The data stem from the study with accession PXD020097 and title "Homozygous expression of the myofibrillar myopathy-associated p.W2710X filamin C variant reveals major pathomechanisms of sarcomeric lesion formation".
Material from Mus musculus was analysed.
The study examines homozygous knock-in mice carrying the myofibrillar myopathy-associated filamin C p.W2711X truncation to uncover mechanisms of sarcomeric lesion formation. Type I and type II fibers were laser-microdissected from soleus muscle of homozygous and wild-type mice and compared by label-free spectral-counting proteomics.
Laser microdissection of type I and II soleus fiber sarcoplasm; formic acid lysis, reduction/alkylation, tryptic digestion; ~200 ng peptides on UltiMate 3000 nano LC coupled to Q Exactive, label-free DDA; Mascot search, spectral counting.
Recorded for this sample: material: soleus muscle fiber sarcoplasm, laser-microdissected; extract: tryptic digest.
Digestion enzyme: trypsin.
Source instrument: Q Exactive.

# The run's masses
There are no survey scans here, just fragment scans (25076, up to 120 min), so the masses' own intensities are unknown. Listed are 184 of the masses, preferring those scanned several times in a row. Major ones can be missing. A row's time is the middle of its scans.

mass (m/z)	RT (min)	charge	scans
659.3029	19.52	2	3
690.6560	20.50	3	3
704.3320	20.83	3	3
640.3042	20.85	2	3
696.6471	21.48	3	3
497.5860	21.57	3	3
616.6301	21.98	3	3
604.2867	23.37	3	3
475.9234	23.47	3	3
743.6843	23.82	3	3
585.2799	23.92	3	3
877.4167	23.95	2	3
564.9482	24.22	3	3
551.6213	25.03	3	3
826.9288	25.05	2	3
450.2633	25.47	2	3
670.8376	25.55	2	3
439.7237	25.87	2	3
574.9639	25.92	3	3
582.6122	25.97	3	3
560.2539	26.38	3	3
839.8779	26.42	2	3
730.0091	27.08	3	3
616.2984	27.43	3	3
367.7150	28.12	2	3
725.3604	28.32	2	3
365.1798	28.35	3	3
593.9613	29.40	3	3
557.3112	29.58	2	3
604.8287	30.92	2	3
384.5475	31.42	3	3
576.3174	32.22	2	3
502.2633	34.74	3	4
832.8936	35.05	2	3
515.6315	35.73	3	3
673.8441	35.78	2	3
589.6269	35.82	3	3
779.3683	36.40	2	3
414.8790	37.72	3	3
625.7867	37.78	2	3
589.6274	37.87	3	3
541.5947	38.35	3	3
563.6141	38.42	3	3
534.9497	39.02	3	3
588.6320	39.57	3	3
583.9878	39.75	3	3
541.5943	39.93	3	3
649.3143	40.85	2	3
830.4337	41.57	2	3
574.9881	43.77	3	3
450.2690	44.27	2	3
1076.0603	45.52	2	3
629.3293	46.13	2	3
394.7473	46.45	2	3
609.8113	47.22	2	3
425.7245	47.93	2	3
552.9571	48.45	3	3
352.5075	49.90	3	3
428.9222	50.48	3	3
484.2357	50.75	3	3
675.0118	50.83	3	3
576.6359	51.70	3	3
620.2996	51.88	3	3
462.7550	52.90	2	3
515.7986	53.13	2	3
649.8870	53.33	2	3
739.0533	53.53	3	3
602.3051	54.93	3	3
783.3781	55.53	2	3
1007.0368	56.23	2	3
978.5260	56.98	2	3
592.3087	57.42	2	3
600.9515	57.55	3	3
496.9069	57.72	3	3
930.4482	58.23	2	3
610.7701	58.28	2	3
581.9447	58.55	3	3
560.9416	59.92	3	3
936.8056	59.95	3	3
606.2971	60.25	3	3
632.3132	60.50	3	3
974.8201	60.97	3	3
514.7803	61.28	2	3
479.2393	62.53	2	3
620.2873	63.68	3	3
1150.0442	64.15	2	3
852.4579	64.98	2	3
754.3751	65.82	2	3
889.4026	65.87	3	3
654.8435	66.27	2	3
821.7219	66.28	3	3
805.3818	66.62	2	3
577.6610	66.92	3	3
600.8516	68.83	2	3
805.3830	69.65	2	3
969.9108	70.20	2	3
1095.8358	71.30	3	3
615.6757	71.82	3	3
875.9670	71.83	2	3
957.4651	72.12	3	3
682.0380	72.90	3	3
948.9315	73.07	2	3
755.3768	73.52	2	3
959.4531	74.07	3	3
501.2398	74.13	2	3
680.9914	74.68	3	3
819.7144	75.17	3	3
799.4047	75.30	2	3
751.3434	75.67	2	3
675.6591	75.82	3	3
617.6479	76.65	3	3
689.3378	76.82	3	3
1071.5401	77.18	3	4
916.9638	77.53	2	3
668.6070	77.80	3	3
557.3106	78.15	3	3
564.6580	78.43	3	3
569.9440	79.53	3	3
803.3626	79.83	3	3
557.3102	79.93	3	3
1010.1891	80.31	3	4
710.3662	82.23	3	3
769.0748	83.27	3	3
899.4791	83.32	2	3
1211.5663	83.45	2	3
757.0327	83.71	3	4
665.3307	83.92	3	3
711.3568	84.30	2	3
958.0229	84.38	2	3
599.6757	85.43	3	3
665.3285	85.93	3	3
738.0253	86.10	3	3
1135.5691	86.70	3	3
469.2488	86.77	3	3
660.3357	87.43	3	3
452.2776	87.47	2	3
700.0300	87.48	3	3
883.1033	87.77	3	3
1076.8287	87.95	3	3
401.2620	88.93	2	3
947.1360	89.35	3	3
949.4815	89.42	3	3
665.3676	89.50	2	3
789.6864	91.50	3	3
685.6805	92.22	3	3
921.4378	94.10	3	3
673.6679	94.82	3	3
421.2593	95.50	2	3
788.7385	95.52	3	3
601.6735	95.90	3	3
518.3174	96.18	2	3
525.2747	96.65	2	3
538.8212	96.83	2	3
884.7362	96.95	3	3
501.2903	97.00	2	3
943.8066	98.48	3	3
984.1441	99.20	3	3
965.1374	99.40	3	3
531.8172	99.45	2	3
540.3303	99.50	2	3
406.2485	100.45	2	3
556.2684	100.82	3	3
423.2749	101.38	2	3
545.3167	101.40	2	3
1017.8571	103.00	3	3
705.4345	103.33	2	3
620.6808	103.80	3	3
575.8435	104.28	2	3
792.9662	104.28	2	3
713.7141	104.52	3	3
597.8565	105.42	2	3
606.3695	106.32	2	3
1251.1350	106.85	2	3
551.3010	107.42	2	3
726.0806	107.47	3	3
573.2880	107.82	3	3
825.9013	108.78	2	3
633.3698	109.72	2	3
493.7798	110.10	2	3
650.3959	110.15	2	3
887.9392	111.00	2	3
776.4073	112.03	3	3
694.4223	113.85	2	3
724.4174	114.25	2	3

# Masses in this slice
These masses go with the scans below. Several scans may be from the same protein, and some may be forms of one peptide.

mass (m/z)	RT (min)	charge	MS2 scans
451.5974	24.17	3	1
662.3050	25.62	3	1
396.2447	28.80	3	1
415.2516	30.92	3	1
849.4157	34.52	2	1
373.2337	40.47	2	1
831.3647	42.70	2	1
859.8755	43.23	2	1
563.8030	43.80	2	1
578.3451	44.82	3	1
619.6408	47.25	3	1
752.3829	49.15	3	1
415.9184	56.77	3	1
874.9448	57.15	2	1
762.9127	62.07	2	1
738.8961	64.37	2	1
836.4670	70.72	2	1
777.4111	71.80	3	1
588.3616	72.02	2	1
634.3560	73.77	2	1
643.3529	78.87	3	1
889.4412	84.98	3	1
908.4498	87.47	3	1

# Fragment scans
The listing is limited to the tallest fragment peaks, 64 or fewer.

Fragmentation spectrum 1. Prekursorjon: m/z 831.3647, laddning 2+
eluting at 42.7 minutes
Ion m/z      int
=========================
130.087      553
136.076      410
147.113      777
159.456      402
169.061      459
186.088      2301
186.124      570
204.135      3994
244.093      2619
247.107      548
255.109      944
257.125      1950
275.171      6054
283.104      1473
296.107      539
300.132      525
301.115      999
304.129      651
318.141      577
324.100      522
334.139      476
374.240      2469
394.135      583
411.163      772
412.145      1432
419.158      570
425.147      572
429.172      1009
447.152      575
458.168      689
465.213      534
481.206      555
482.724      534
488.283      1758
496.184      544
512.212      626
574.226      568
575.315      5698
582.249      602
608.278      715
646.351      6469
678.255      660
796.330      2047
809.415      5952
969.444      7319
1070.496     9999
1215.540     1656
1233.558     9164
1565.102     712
Suggested sequence: GDAGQYTC[Carbamidomethyl]YASNVAGK
Chance of being right: 0.99
Alternatives: none in contention
From: Titin (Ttn, A2ASS6)
Peak identities: 1070.496 is y10+; 1233.558 is y11+; 969.444 is y9+; 646.351 is y7+; 275.171 is y3+; 809.415 is y8+; 575.315 is y6+; 204.135 is y2+; 244.093 is b3+; 374.240 is y4+; 186.088 is int GQ; 257.125 is int AGQ; 488.283 is y5+; 1215.540 is y11-H2O+; 283.104 is b4-H2O+; 412.145 is b5-NH3+; 429.172 is b5+; 301.115 is b4+; 147.113 is y1+; 411.163 is b5-H2O+; 608.278 is y11-H2O++; 425.147 is int YTC[Carbamidomethyl]; 186.124 is y2-H2O+; 574.226 is b6-H2O+; 130.087 is y1-NH3+; 496.184 is int TC[Carbamidomethyl]YA; 296.107 is int C[Carbamidomethyl]Y-CO; 324.100 is int C[Carbamidomethyl]Y; 136.076 is imm Y

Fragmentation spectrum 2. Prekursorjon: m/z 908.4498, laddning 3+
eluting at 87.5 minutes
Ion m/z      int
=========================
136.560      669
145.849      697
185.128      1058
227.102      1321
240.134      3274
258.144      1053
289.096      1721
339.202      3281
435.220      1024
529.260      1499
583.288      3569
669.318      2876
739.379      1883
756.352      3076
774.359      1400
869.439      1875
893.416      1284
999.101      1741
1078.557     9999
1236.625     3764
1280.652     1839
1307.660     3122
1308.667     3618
Suggested sequence: [Carbamidomethyl]-VTVGDSASLQC[Carbamidomethyl]QLAGTPEIGVSWYK
Chance of being right: 0.40
Alternatives: other, probability 0.60
From: Titin (Ttn, A2ASS6), if the peptide is right
Peak identities: 1078.557 is y9+; 1236.625 is y11+; 1308.667 is y12+ isotope; 583.288 is y4+; 339.202 is b3-H2O+; 240.134 is b2-H2O+; 1307.660 is y12+; 756.352 is b8-H2O+; 669.318 is b7-H2O+; 739.379 is y6+; 869.439 is b9-H2O+; 289.096 is int QC[Carbamidomethyl]; 529.260 is b5+; 774.359 is b8+; 227.102 is int PE; 185.128 is int LA; 258.144 is b2+

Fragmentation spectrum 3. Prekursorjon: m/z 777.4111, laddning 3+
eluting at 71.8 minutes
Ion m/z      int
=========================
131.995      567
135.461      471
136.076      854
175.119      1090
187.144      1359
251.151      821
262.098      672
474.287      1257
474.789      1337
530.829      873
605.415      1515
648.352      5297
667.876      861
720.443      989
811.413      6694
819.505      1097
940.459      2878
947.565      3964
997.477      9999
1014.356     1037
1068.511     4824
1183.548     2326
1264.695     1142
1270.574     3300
Suggested sequence: KLHIIDVQLSDAGEYTC[Carbamidomethyl]VLR
Chance of being right: 0.99
Alternatives: none in contention
From: Titin (Ttn, A2ASS6)
Peak identities: 997.477 is y8+; 811.413 is y6+; 648.352 is y5+; 1068.511 is y9+; 947.565 is b8+; 1270.574 is y11+; 940.459 is y7+; 1183.548 is y10+; 605.415 is b5+; 474.789 is b8++ isotope; 474.287 is b8++; 819.505 is b7+; 175.119 is y1+; 720.443 is b6+; 530.829 is b9++; 136.076 is imm Y; 251.151 is int LH

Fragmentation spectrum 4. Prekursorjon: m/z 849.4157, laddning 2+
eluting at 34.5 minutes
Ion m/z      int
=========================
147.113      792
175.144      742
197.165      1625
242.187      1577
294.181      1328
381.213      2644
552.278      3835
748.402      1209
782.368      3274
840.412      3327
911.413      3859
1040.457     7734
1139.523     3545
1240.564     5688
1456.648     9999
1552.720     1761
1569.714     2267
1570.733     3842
Suggested sequence: KLSETVEETEGNSFK
Chance of being right: 0.99
Alternatives: none in contention
From: Titin (Ttn, A2ASS6)
Peak identities: 1456.648 is y13+; 1040.457 is y9+; 1240.564 is y11+; 911.413 is y8+; 552.278 is y5+; 1139.523 is y10+; 840.412 is prec-H2O++; 782.368 is y7+; 381.213 is y3+; 242.187 is b2+; 294.181 is y2+; 147.113 is y1+

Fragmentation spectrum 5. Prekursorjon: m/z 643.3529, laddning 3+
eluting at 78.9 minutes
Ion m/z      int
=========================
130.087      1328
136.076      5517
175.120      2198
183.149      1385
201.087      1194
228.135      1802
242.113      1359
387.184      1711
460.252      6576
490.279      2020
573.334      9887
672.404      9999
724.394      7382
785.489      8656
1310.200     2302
Suggested sequence: AENSVGAVASSAVLVIK[Formyl]ER
Chance of being right: 0.40
Alternatives: other, probability 0.60
From: Titin (Ttn, A2ASS6), if the peptide is right
Peak identities: 672.404 is y5+; 573.334 is y4+; 785.489 is y6+; 460.252 is y3+; 175.120 is y1+; 228.135 is int VGA; 201.087 is b2+

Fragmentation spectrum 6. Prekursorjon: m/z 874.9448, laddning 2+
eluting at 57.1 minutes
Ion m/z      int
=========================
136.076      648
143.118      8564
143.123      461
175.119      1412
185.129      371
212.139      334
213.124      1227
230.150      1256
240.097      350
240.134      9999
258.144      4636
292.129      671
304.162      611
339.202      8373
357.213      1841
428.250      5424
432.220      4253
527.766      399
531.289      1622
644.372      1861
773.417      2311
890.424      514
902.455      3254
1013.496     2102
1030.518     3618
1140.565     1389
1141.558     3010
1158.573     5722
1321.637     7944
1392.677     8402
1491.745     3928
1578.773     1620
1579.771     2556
Suggested sequence: [Carbamidomethyl]-ISVAYQQEELVQER
Chance of being right: 0.85
Alternatives: other, probability 0.15
From: Titin (Ttn, A2ASS6)
Peak identities: 240.134 is b2-H2O+; 143.118 is a1+; 1392.677 is y11+; 339.202 is b3-H2O+; 1321.637 is y10+; 1158.573 is y9+; 428.250 is b4+; 258.144 is b2+; 432.220 is y3+; 1491.745 is y12+; 1030.518 is y8+; 902.455 is y7+; 1141.558 is y9-NH3+; 1579.771 is y13+ isotope; 773.417 is y6+; 1013.496 is y8-NH3+; 644.372 is y5+; 357.213 is b3+; 531.289 is y4+; 1578.773 is y13+; 175.119 is y1+; 1140.565 is y9-H2O+; 230.150 is a2+; 292.129 is int YQ; 136.076 is imm Y; 304.162 is y2+

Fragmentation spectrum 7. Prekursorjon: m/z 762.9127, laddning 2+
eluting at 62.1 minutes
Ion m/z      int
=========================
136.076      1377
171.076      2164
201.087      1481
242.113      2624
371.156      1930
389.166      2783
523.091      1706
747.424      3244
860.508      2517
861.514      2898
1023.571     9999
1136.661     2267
Suggested sequence: STAELYLTTK[Formyl]EIK
Chance of being right: 0.25
Alternatives: STAELYLTTKEIK[Formyl], probability 0.05; other, probability 0.70
Same sequence; the site is what is uncertain.
From: Titin (Ttn, A2ASS6), if the peptide is right
Peak identities for the first candidate: 1023.571 is y8+; 747.424 is y6+; 389.166 is b4+; 242.113 is b3-H2O+; 860.508 is y7+; 1136.661 is y9+; 171.076 is b2-H2O+; 371.156 is b4-H2O+; 201.087 is int AE; 136.076 is imm Y

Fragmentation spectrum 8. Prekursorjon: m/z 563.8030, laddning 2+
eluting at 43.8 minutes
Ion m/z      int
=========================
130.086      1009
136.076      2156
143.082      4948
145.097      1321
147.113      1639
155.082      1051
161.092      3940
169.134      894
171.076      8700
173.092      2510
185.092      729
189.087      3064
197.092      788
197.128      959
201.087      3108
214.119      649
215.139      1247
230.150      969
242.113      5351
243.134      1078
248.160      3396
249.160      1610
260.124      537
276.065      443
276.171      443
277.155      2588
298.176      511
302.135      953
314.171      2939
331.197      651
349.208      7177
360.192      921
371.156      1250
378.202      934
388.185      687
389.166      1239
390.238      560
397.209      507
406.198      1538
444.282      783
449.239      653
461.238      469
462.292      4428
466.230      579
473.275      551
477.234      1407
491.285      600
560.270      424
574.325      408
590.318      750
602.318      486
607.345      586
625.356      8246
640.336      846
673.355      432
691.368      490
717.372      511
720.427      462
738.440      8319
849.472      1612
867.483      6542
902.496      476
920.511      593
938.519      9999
Suggested sequence: STAELYLTTK
Chance of being right: 0.99
Alternatives: none in contention
From: Titin (Ttn, A2ASS6)
Peak identities: 938.519 is y8+; 171.076 is b2-H2O+; 738.440 is y6+; 625.356 is y5+; 349.208 is y3+; 867.483 is y7+; 242.113 is b3-H2O+; 462.292 is y4+; 161.092 is a2+; 248.160 is y2+; 201.087 is int AE; 189.087 is b2+; 314.171 is int AEL; 277.155 is int LY; 173.092 is int TA; 136.076 is imm Y; 147.113 is y1+; 849.472 is y7-H2O+; 249.160 is int LY-CO; 406.198 is int ELY; 477.234 is int AELY; 145.097 is int TA-CO; 371.156 is b4-H2O+; 215.139 is int LT; 389.166 is b4+; 243.134 is int EL; 155.082 is int TA-H2O; 130.086 is y1-NH3+; 230.150 is y2-H2O+; 197.128 is int LT-H2O; 302.135 is int TAE; 378.202 is int YLT; 360.192 is int YLT-H2O; 444.282 is y4-H2O+; 388.185 is int ELY-H2O; 331.197 is y3-H2O+; 491.285 is int LYLT; 920.511 is y8-H2O+; 607.345 is y5-H2O+; 390.238 is int LYL; 260.124 is b3+; 720.427 is y6-H2O+

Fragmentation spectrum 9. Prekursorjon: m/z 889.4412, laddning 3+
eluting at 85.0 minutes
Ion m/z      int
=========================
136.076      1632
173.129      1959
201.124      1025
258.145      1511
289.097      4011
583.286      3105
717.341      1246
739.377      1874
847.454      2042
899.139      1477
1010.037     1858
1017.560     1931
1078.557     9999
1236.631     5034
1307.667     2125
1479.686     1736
Suggested sequence: VTVGDSASLQC[Carbamidomethyl]QLAGTPEIGVSWYK
Chance of being right: 0.90
Alternatives: none in contention
From: Titin (Ttn, A2ASS6)
Peak identities: 1078.557 is y9+; 1236.631 is y11+; 289.097 is int QC[Carbamidomethyl]; 583.286 is y4+; 1307.667 is y12+; 173.129 is a2+; 739.377 is y6+; 136.076 is imm Y; 258.145 is int TVG; 717.341 is b8+; 201.124 is b2+

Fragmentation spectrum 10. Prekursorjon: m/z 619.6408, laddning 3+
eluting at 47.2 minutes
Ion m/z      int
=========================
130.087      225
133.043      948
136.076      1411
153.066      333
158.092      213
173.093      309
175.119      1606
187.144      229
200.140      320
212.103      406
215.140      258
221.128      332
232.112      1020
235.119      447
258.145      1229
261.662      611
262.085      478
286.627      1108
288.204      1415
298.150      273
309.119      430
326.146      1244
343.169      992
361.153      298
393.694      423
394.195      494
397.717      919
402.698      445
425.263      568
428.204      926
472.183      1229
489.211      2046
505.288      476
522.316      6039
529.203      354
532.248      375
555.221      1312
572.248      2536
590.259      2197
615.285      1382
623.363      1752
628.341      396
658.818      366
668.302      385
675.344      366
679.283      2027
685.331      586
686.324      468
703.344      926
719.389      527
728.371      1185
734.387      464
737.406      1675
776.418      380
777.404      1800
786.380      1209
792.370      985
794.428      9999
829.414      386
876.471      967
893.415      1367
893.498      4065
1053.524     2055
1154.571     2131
Suggested sequence: PGGNYTITC[Carbamidomethyl]VGNTPHLR
Chance of being right: 0.99
Alternatives: none in contention
From: Titin (Ttn, A2ASS6)
Peak identities: 794.428 is y7+; 522.316 is y4+; 893.498 is y8+; 572.248 is b6-H2O+; 590.259 is b6+; 1154.571 is y10+; 1053.524 is y9+; 489.211 is b5+; 777.404 is y7-NH3+; 623.363 is y5+; 737.406 is y6+; 175.119 is y1+; 288.204 is y2+; 136.076 is imm Y; 326.146 is b4+; 472.183 is b5-NH3+; 786.380 is b8-H2O+; 876.471 is y8-NH3+; 133.043 is imm C(cam); 703.344 is b7+; 397.717 is y7++; 261.662 is y4++; 685.331 is b7-H2O+; 425.263 is y3+; 719.389 is y6-H2O+; 262.085 is int TC[Carbamidomethyl]; 505.288 is y4-NH3+; 235.119 is int PH; 309.119 is b4-NH3+; 212.103 is b3+; 776.418 is y7-H2O+; 675.344 is a7+; 361.153 is int TC[Carbamidomethyl]V; 298.150 is a4+; 215.140 is int TI; 187.144 is int TI-CO; 158.092 is y1-NH3+

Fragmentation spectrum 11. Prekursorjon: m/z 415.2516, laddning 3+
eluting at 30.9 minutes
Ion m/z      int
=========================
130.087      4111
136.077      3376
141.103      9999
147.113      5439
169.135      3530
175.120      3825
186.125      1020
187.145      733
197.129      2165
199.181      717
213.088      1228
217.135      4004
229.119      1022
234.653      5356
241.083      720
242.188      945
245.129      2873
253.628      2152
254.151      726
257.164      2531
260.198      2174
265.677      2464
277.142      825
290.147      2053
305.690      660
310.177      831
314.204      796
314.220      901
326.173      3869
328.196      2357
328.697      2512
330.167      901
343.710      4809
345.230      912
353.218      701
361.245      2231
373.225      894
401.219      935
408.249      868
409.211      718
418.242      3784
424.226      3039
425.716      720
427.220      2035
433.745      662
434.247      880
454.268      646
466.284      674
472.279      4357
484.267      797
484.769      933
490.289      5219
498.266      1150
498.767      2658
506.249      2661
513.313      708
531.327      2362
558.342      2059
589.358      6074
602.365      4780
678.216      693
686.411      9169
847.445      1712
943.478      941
Suggested sequence: [Carbamidomethyl]-KKPFPVETLK
Chance of being right: 0.80
Alternatives: K[Carbamidomethyl]KPFPVETLK, probability 0.10
Same sequence; the site is what is uncertain.
From: Titin (Ttn, A2ASS6)
Peak identities for the first candidate: 686.411 is y6+; 589.358 is y5+; 147.113 is y1+; 490.289 is y4+; 343.710 is y6++; 472.279 is y4-H2O+; 130.087 is y1-NH3+; 326.173 is int PVE; 361.245 is y3+; 260.198 is y2+; 558.342 is b4+; 427.220 is int PVET; 186.125 is b1+; 242.188 is y2-H2O+; 484.769 is b8-NH3++ isotope; 314.220 is b2+; 330.167 is int VET; 373.225 is int KPF; 484.267 is b8-NH3++; 433.745 is b7-NH3++

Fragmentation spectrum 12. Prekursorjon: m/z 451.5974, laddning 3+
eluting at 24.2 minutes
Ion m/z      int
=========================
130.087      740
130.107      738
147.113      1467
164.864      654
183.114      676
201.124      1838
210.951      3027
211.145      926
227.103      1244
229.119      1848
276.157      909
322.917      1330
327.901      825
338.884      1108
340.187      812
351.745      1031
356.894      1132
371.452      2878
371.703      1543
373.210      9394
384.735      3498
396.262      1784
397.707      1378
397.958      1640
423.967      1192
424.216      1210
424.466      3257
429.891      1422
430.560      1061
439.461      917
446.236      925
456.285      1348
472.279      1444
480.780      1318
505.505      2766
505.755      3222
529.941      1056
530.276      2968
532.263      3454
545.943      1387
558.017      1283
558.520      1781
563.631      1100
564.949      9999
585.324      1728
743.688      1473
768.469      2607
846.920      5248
Suggested sequence: KVEVEPAKVPEK
Chance of being right: 0.99
Alternatives: none in contention
From: Titin (Ttn, A2ASS6)
Peak identities: 373.210 is y3+; 384.735 is y7++; 768.469 is y7+; 396.262 is int PAKV; 585.324 is b5+; 147.113 is y1+; 472.279 is y4+; 456.285 is b4+; 211.145 is b2-NH3+; 276.157 is y2+; 340.187 is b3-NH3+; 130.087 is y1-NH3+

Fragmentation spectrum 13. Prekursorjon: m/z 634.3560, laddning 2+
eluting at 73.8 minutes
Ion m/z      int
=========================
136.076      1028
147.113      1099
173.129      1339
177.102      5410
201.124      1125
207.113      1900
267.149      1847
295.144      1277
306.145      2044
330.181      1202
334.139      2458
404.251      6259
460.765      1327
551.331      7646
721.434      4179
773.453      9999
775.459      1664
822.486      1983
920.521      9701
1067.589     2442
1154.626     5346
Suggested sequence: ISFFNK[Formyl]VSGLK
Chance of being right: 0.90
Alternatives: none in contention
From: Titin (Ttn, A2ASS6)
Peak identities: 773.453 is y7+; 920.521 is y8+; 404.251 is y4+; 1154.626 is y10+; 1067.589 is y9+; 267.149 is int FF-CO; 173.129 is a2+; 460.765 is y8++; 295.144 is int FF; 330.181 is b3-H2O+; 201.124 is b2+; 147.113 is y1+

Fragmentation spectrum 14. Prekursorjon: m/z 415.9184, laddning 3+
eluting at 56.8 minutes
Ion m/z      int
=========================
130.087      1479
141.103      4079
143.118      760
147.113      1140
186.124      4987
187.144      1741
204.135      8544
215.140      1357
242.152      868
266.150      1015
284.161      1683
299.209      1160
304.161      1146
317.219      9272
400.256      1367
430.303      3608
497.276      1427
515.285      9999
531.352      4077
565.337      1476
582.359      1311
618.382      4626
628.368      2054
Suggested sequence: [Carbamidomethyl]-KLTDISTIIGK
Chance of being right: 0.85
Alternatives: other, probability 0.15
From: Titin (Ttn, A2ASS6)
Peak identities: 515.285 is b4+; 317.219 is y3+; 204.135 is y2+; 186.124 is b1+; 618.382 is y6+; 141.103 is b2-H2O++; 531.352 is y5+; 430.303 is y4+; 628.368 is b5+; 187.144 is int LT-CO; 130.087 is y1-NH3+; 497.276 is b4-H2O+; 400.256 is b3+; 215.140 is int LT; 299.209 is b2+; 147.113 is y1+

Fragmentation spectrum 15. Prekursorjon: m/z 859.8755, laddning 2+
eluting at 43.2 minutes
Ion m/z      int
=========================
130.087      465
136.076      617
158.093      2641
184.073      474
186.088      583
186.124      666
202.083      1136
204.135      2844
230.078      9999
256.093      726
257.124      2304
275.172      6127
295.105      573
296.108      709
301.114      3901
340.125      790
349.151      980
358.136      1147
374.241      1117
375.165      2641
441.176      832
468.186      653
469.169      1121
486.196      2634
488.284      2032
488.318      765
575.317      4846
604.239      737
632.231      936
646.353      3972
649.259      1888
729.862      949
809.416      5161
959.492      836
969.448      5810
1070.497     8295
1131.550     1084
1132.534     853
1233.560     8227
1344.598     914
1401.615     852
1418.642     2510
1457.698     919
Against scan 1, this peptide measures about 57.02 Da heavier. Shared peaks include that scan's y4+, y5+, y6+, y7+, y8+, y9+, y10+ and y11+. Moved by the same mass: that scan's b3+ to 301.114, b4+ to 358.136, b5+ to 486.196.
Suggested sequence: [Carbamidomethyl]-GDAGQYTC[Carbamidomethyl]YASNVAGK
Chance of being right: 0.55
Alternatives: GD[Carbamidomethyl]AGQYTC[Carbamidomethyl]YASNVAGK, probability 0.15; other, probability 0.30
Same sequence; the site is what is uncertain.
From: Titin (Ttn, A2ASS6), if the peptide is right
Peak identities for the first candidate: 230.078 is b2+; 1070.497 is y10+; 1233.560 is y11+; 275.172 is y3+; 969.448 is y9+; 809.416 is y8+; 575.317 is y6+; 646.353 is y7+; 301.114 is b3+; 204.135 is y2+; 158.093 is int GQ-CO; 486.196 is b5+; 1418.642 is y13+; 257.124 is int AGQ; 488.284 is y5+; 649.259 is b6+; 358.136 is b4+; 202.083 is a2+; 469.169 is b5-NH3+; 374.241 is y4+; 349.151 is int GQY; 632.231 is b6-NH3+; 1344.598 is y12-NH3+; 1401.615 is y13-NH3+; 340.125 is b4-H2O+; 186.124 is y2-H2O+; 468.186 is b5-H2O+; 136.076 is imm Y; 186.088 is int GQ; 130.087 is y1-NH3+

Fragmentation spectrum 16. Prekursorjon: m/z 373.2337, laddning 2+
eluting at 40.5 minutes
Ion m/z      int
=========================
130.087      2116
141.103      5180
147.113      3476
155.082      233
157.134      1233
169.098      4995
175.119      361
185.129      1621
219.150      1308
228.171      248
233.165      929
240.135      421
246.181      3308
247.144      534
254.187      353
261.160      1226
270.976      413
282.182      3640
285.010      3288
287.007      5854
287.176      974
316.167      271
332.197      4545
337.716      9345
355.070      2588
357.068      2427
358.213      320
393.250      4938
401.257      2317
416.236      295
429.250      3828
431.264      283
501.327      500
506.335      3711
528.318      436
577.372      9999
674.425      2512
Suggested sequence: APAIFVK
Chance of being right: 0.99
Alternatives: none in contention
From: Titin (Ttn, A2ASS6)
Peak identities: 577.372 is y5+; 337.716 is y6++; 141.103 is a2+; 169.098 is b2+; 393.250 is y3+; 332.197 is int AIF; 429.250 is int PAIF; 506.335 is y4+; 282.182 is int PAI; 147.113 is y1+; 246.181 is y2+; 674.425 is y6+; 130.087 is y1-NH3+; 185.129 is int AI; 219.150 is int FV-CO; 157.134 is int AI-CO; 261.160 is int IF; 233.165 is int IF-CO; 247.144 is int FV; 528.318 is int PAIFV; 240.135 is b3+; 431.264 is int AIFV; 228.171 is y2-H2O+

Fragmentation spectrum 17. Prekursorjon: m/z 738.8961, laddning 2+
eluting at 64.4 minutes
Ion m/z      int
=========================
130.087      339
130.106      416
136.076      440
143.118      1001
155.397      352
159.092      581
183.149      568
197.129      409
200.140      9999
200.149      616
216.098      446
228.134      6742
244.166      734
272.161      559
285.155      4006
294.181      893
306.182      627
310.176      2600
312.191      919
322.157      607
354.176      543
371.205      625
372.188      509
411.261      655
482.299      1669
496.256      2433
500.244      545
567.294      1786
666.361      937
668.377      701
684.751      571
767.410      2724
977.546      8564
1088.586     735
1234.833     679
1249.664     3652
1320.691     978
Suggested sequence: [Carbamidomethyl]-VAGSQPITVAWYK
Chance of being right: 0.85
Alternatives: other, probability 0.15
From: Titin (Ttn, A2ASS6)
Peak identities: 200.140 is a2+; 977.546 is y8+; 228.134 is b2+; 285.155 is b3+; 1249.664 is y11+; 767.410 is y6+; 310.176 is y2+; 496.256 is y3+; 567.294 is y4+; 482.299 is int PITVA; 1320.691 is y12+; 666.361 is y5+; 312.191 is int PIT; 294.181 is int PIT-H2O; 1088.586 is y9-NH3+; 668.377 is int PITVAW; 411.261 is int PITV; 159.092 is imm W; 272.161 is int TVA; 500.244 is b5+; 354.176 is b4-H2O+; 372.188 is b4+; 216.098 is int SQ; 136.076 is imm Y; 130.087 is y1-NH3+

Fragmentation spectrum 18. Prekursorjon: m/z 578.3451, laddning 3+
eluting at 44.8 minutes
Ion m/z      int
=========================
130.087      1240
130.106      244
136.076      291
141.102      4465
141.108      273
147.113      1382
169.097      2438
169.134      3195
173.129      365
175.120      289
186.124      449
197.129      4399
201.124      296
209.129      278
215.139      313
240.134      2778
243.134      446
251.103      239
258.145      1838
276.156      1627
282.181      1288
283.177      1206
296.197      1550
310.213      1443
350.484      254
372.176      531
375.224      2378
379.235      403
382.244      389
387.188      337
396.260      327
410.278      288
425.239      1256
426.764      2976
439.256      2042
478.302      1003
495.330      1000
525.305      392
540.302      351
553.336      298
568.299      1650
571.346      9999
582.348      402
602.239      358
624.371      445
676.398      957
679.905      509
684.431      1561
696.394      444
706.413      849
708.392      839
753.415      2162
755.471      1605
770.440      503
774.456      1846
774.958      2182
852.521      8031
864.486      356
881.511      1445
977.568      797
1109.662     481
Suggested sequence: [Carbamidomethyl]-KPVIEEKPAIPVVEK
Chance of being right: 0.80
Alternatives: K[Carbamidomethyl]PVIEEKPAIPVVEK, probability 0.05
Same sequence; the site is what is uncertain.
From: Titin (Ttn, A2ASS6)
Peak identities for the first candidate: 571.346 is y5+; 852.521 is y8+; 141.102 is int PA-CO; 197.129 is int PV; 169.134 is int PV-CO; 426.764 is y8++; 169.097 is int PA; 375.224 is y3+; 774.958 is y14++ isotope; 753.415 is b6+; 439.256 is int PVIE; 774.456 is y14++; 258.145 is y2-H2O+; 568.299 is int PVIEE; 276.156 is y2+; 755.471 is y7+; 684.431 is y6+; 296.197 is int PVV; 881.511 is b7+; 310.213 is int PVI; 147.113 is y1+; 282.181 is int PAI; 425.239 is int PVVE; 130.087 is y1-NH3+; 283.177 is b2+; 478.302 is b4-NH3+; 495.330 is b4+; 676.398 is y12++; 372.176 is int IEE; 679.905 is b12++; 1109.662 is y10+; 186.124 is b1+; 243.134 is int IE; 624.371 is b5+; 696.394 is int PVIEEK; 379.235 is int PAIP; 525.305 is b9++; 382.244 is b3+; 864.486 is b7-NH3+; 387.188 is int EEK; 215.139 is int IE-CO; 553.336 is y5-H2O+; 410.278 is int KPAI

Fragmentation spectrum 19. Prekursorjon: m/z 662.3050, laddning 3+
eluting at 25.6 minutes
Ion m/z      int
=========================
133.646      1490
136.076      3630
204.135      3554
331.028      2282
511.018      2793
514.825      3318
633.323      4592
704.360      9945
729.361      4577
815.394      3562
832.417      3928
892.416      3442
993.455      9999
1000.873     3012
Suggested sequence: VGKGDSGQYTC[Carbamidomethyl]QATNDVGK
Chance of being right: 0.90
Alternatives: none in contention
From: Titin (Ttn, A2ASS6)
Peak identities: 993.455 is b10+; 704.360 is y7+; 633.323 is y6+; 729.361 is b8+; 832.417 is y8+; 136.076 is imm Y; 815.394 is y8-NH3+; 204.135 is y2+; 892.416 is b9+

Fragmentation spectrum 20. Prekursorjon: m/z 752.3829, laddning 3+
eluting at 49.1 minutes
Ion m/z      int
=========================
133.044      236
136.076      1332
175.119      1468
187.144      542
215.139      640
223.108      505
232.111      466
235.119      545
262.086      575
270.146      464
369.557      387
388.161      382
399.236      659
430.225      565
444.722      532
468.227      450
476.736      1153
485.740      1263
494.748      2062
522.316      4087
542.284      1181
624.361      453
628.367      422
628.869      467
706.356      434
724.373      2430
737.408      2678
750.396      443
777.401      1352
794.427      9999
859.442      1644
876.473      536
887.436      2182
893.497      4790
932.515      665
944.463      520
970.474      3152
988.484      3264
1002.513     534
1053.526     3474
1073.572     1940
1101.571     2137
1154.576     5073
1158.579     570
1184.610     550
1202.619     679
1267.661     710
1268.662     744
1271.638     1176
Against scan 10, this peptide measures about 398.23 Da heavier. The peaks in common include that scan's y1+, y4+, y6+, y7+, y8+, y9+ and y10+. Moved by the same mass: that scan's b4+ to 724.373 (b7+ here), b5+ to 887.436 (b8+ here), b6+ to 988.484 (b9+ here), b7+ to 1101.571 (b10+ here).
Suggested sequence: EIRPGGNYTITC[Carbamidomethyl]VGNTPHLR
Chance of being right: 0.99
Alternatives: none in contention
From: Titin (Ttn, A2ASS6)
Peak identities: 794.427 is y7+; 1154.576 is y10+; 893.497 is y8+; 522.316 is y4+; 1053.526 is y9+; 988.484 is b9+; 970.474 is b9-H2O+; 737.408 is y6+; 724.373 is b7+; 887.436 is b8+; 1101.571 is b10+; 494.748 is b9++; 1073.572 is a10+; 859.442 is a8+; 175.119 is y1+; 777.401 is y7-NH3+; 136.076 is imm Y; 485.740 is b9-H2O++; 542.284 is b10-H2O++; 1268.662 is y11+ isotope; 1267.661 is y11+; 1202.619 is b11+; 399.236 is b3+; 215.139 is a2+; 262.086 is int TC[Carbamidomethyl]; 1184.610 is b11-H2O+; 235.119 is int PH; 876.473 is y8-NH3+; 133.044 is imm C(cam)

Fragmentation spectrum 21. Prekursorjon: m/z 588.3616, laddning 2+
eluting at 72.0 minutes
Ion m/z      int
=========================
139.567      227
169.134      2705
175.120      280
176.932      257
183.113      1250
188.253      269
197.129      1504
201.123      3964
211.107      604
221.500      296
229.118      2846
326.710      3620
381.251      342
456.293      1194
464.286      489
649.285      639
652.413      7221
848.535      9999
Suggested sequence: EVVPVPVALPR
Chance of being right: 0.99
Alternatives: none in contention
From: Titin (Ttn, A2ASS6)
Peak identities: 848.535 is y8+; 652.413 is y6+; 201.123 is a2+; 326.710 is y6++; 229.118 is b2+; 169.134 is int VP-CO; 197.129 is int VP; 456.293 is y4+; 211.107 is b2-H2O+; 464.286 is int PVPVA; 381.251 is int PVAL; 175.120 is y1+

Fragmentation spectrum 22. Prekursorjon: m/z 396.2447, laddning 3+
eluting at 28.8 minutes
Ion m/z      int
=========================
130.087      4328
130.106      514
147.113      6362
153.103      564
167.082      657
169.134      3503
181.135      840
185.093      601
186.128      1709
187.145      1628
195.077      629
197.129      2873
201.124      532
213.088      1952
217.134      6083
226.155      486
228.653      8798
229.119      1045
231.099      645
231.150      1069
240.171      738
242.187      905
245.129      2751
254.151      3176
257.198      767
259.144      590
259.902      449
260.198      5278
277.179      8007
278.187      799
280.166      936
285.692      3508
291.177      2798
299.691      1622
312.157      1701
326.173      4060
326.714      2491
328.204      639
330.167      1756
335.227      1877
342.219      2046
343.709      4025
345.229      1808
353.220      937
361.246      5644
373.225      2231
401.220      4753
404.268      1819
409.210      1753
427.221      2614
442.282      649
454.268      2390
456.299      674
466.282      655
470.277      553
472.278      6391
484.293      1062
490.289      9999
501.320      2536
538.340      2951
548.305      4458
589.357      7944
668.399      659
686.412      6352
Suggested sequence: KKPFPVETLK
Chance of being right: 0.99
Alternatives: none in contention
From: Titin (Ttn, A2ASS6)
Peak identities: 490.289 is y4+; 589.357 is y5+; 472.278 is y4-H2O+; 147.113 is y1+; 686.412 is y6+; 217.134 is int PF-CO; 361.246 is y3+; 260.198 is y2+; 130.087 is y1-NH3+; 326.173 is int PVE; 343.709 is y6++; 169.134 is int PV-CO; 197.129 is int PV; 291.177 is b5-NH3++; 245.129 is int PF; 427.221 is int PVET; 501.320 is b4+; 373.225 is int KPF; 213.088 is int ET-H2O; 330.167 is int VET; 312.157 is int VET-H2O; 299.691 is b5++; 484.293 is b4-NH3+; 229.119 is int VE; 242.187 is y2-H2O+; 257.198 is b2+; 240.171 is b2-NH3+; 668.399 is y6-H2O+; 231.099 is int ET; 470.277 is int KPFP; 201.124 is int VE-CO; 226.155 is int KP

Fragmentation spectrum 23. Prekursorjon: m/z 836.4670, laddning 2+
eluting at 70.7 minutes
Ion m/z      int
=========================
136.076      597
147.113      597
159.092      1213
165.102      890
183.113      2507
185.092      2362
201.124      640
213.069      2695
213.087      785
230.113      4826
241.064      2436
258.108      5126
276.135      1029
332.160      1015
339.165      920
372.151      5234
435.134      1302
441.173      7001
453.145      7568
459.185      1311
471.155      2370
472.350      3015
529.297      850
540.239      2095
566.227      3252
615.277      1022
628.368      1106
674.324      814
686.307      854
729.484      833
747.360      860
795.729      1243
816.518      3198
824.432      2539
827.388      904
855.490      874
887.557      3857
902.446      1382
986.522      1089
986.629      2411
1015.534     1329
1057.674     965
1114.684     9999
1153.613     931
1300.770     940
Suggested sequence: [Carbamidomethyl]-AENSVGAVASSAVLVIK
Chance of being right: 0.70
Alternatives: other, probability 0.30
From: Titin (Ttn, A2ASS6), if the peptide is right
Peak identities: 1114.684 is y12+; 441.173 is b4-H2O+; 372.151 is b3+; 258.108 is b2+; 230.113 is a2+; 887.557 is y9+; 816.518 is y8+; 472.350 is y4+; 986.629 is y10+; 540.239 is b5-H2O+; 459.185 is b4+; 615.277 is b6+; 1057.674 is y11+; 1300.770 is y14+; 686.307 is b7+; 729.484 is y7+; 147.113 is y1+

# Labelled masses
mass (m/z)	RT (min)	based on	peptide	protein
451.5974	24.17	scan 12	KVEVEPAKVPEK	Ttn
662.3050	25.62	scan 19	VGKGDSGQYTC[Carbamidomethyl]QATNDVGK	Ttn
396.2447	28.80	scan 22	KKPFPVETLK	Ttn
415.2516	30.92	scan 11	[Carbamidomethyl]-KKPFPVETLK (site uncertain)	Ttn
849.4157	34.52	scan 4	KLSETVEETEGNSFK	Ttn
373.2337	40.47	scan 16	APAIFVK	Ttn
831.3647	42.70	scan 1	GDAGQYTC[Carbamidomethyl]YASNVAGK	Ttn
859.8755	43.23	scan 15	[Carbamidomethyl]-GDAGQYTC[Carbamidomethyl]YASNVAGK (uncertain)	Ttn, if the peptide is right
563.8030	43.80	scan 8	STAELYLTTK	Ttn
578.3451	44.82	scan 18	[Carbamidomethyl]-KPVIEEKPAIPVVEK (site uncertain)	Ttn
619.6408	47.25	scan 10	PGGNYTITC[Carbamidomethyl]VGNTPHLR	Ttn
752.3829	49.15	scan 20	EIRPGGNYTITC[Carbamidomethyl]VGNTPHLR	Ttn
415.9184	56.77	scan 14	[Carbamidomethyl]-KLTDISTIIGK	Ttn
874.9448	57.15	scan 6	[Carbamidomethyl]-ISVAYQQEELVQER	Ttn
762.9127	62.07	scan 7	STAELYLTTK[Formyl]EIK (only a guess)	Ttn, if the peptide is right
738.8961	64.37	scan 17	[Carbamidomethyl]-VAGSQPITVAWYK	Ttn
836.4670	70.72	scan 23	[Carbamidomethyl]-AENSVGAVASSAVLVIK (uncertain)	Ttn, if the peptide is right
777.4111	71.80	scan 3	KLHIIDVQLSDAGEYTC[Carbamidomethyl]VLR	Ttn
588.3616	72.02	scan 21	EVVPVPVALPR	Ttn
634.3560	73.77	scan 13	ISFFNK[Formyl]VSGLK	Ttn
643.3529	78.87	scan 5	AENSVGAVASSAVLVIK[Formyl]ER (only a guess)	Ttn, if the peptide is right
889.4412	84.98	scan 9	VTVGDSASLQC[Carbamidomethyl]QLAGTPEIGVSWYK	Ttn
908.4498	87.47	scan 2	[Carbamidomethyl]-VTVGDSASLQC[Carbamidomethyl]QLAGTPEIGVSWYK (only a guess)	Ttn, if the peptide is right

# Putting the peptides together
- Scans 1, 3, 4, 6, 8, 9, 10, 11, 12, 13, 14, 16, 17, 18, 19, 20, 21 and 22: 17 peptides of Titin (Ttn, A2ASS6). These scans cover residues 7198-7217, 7221-7239, 8165-8180, 8291-8300, 8385-8395, 8522-8532, 8754-8760, 8860-8884, 9142-9156, 9161-9173, 9805-9814, 10424-10435, 10997-11007, 11285-11298, 12441-12455 and 12963-12982 of its 35213 residues. Scans 2, 5, 7, 15 and 23 may belong here too.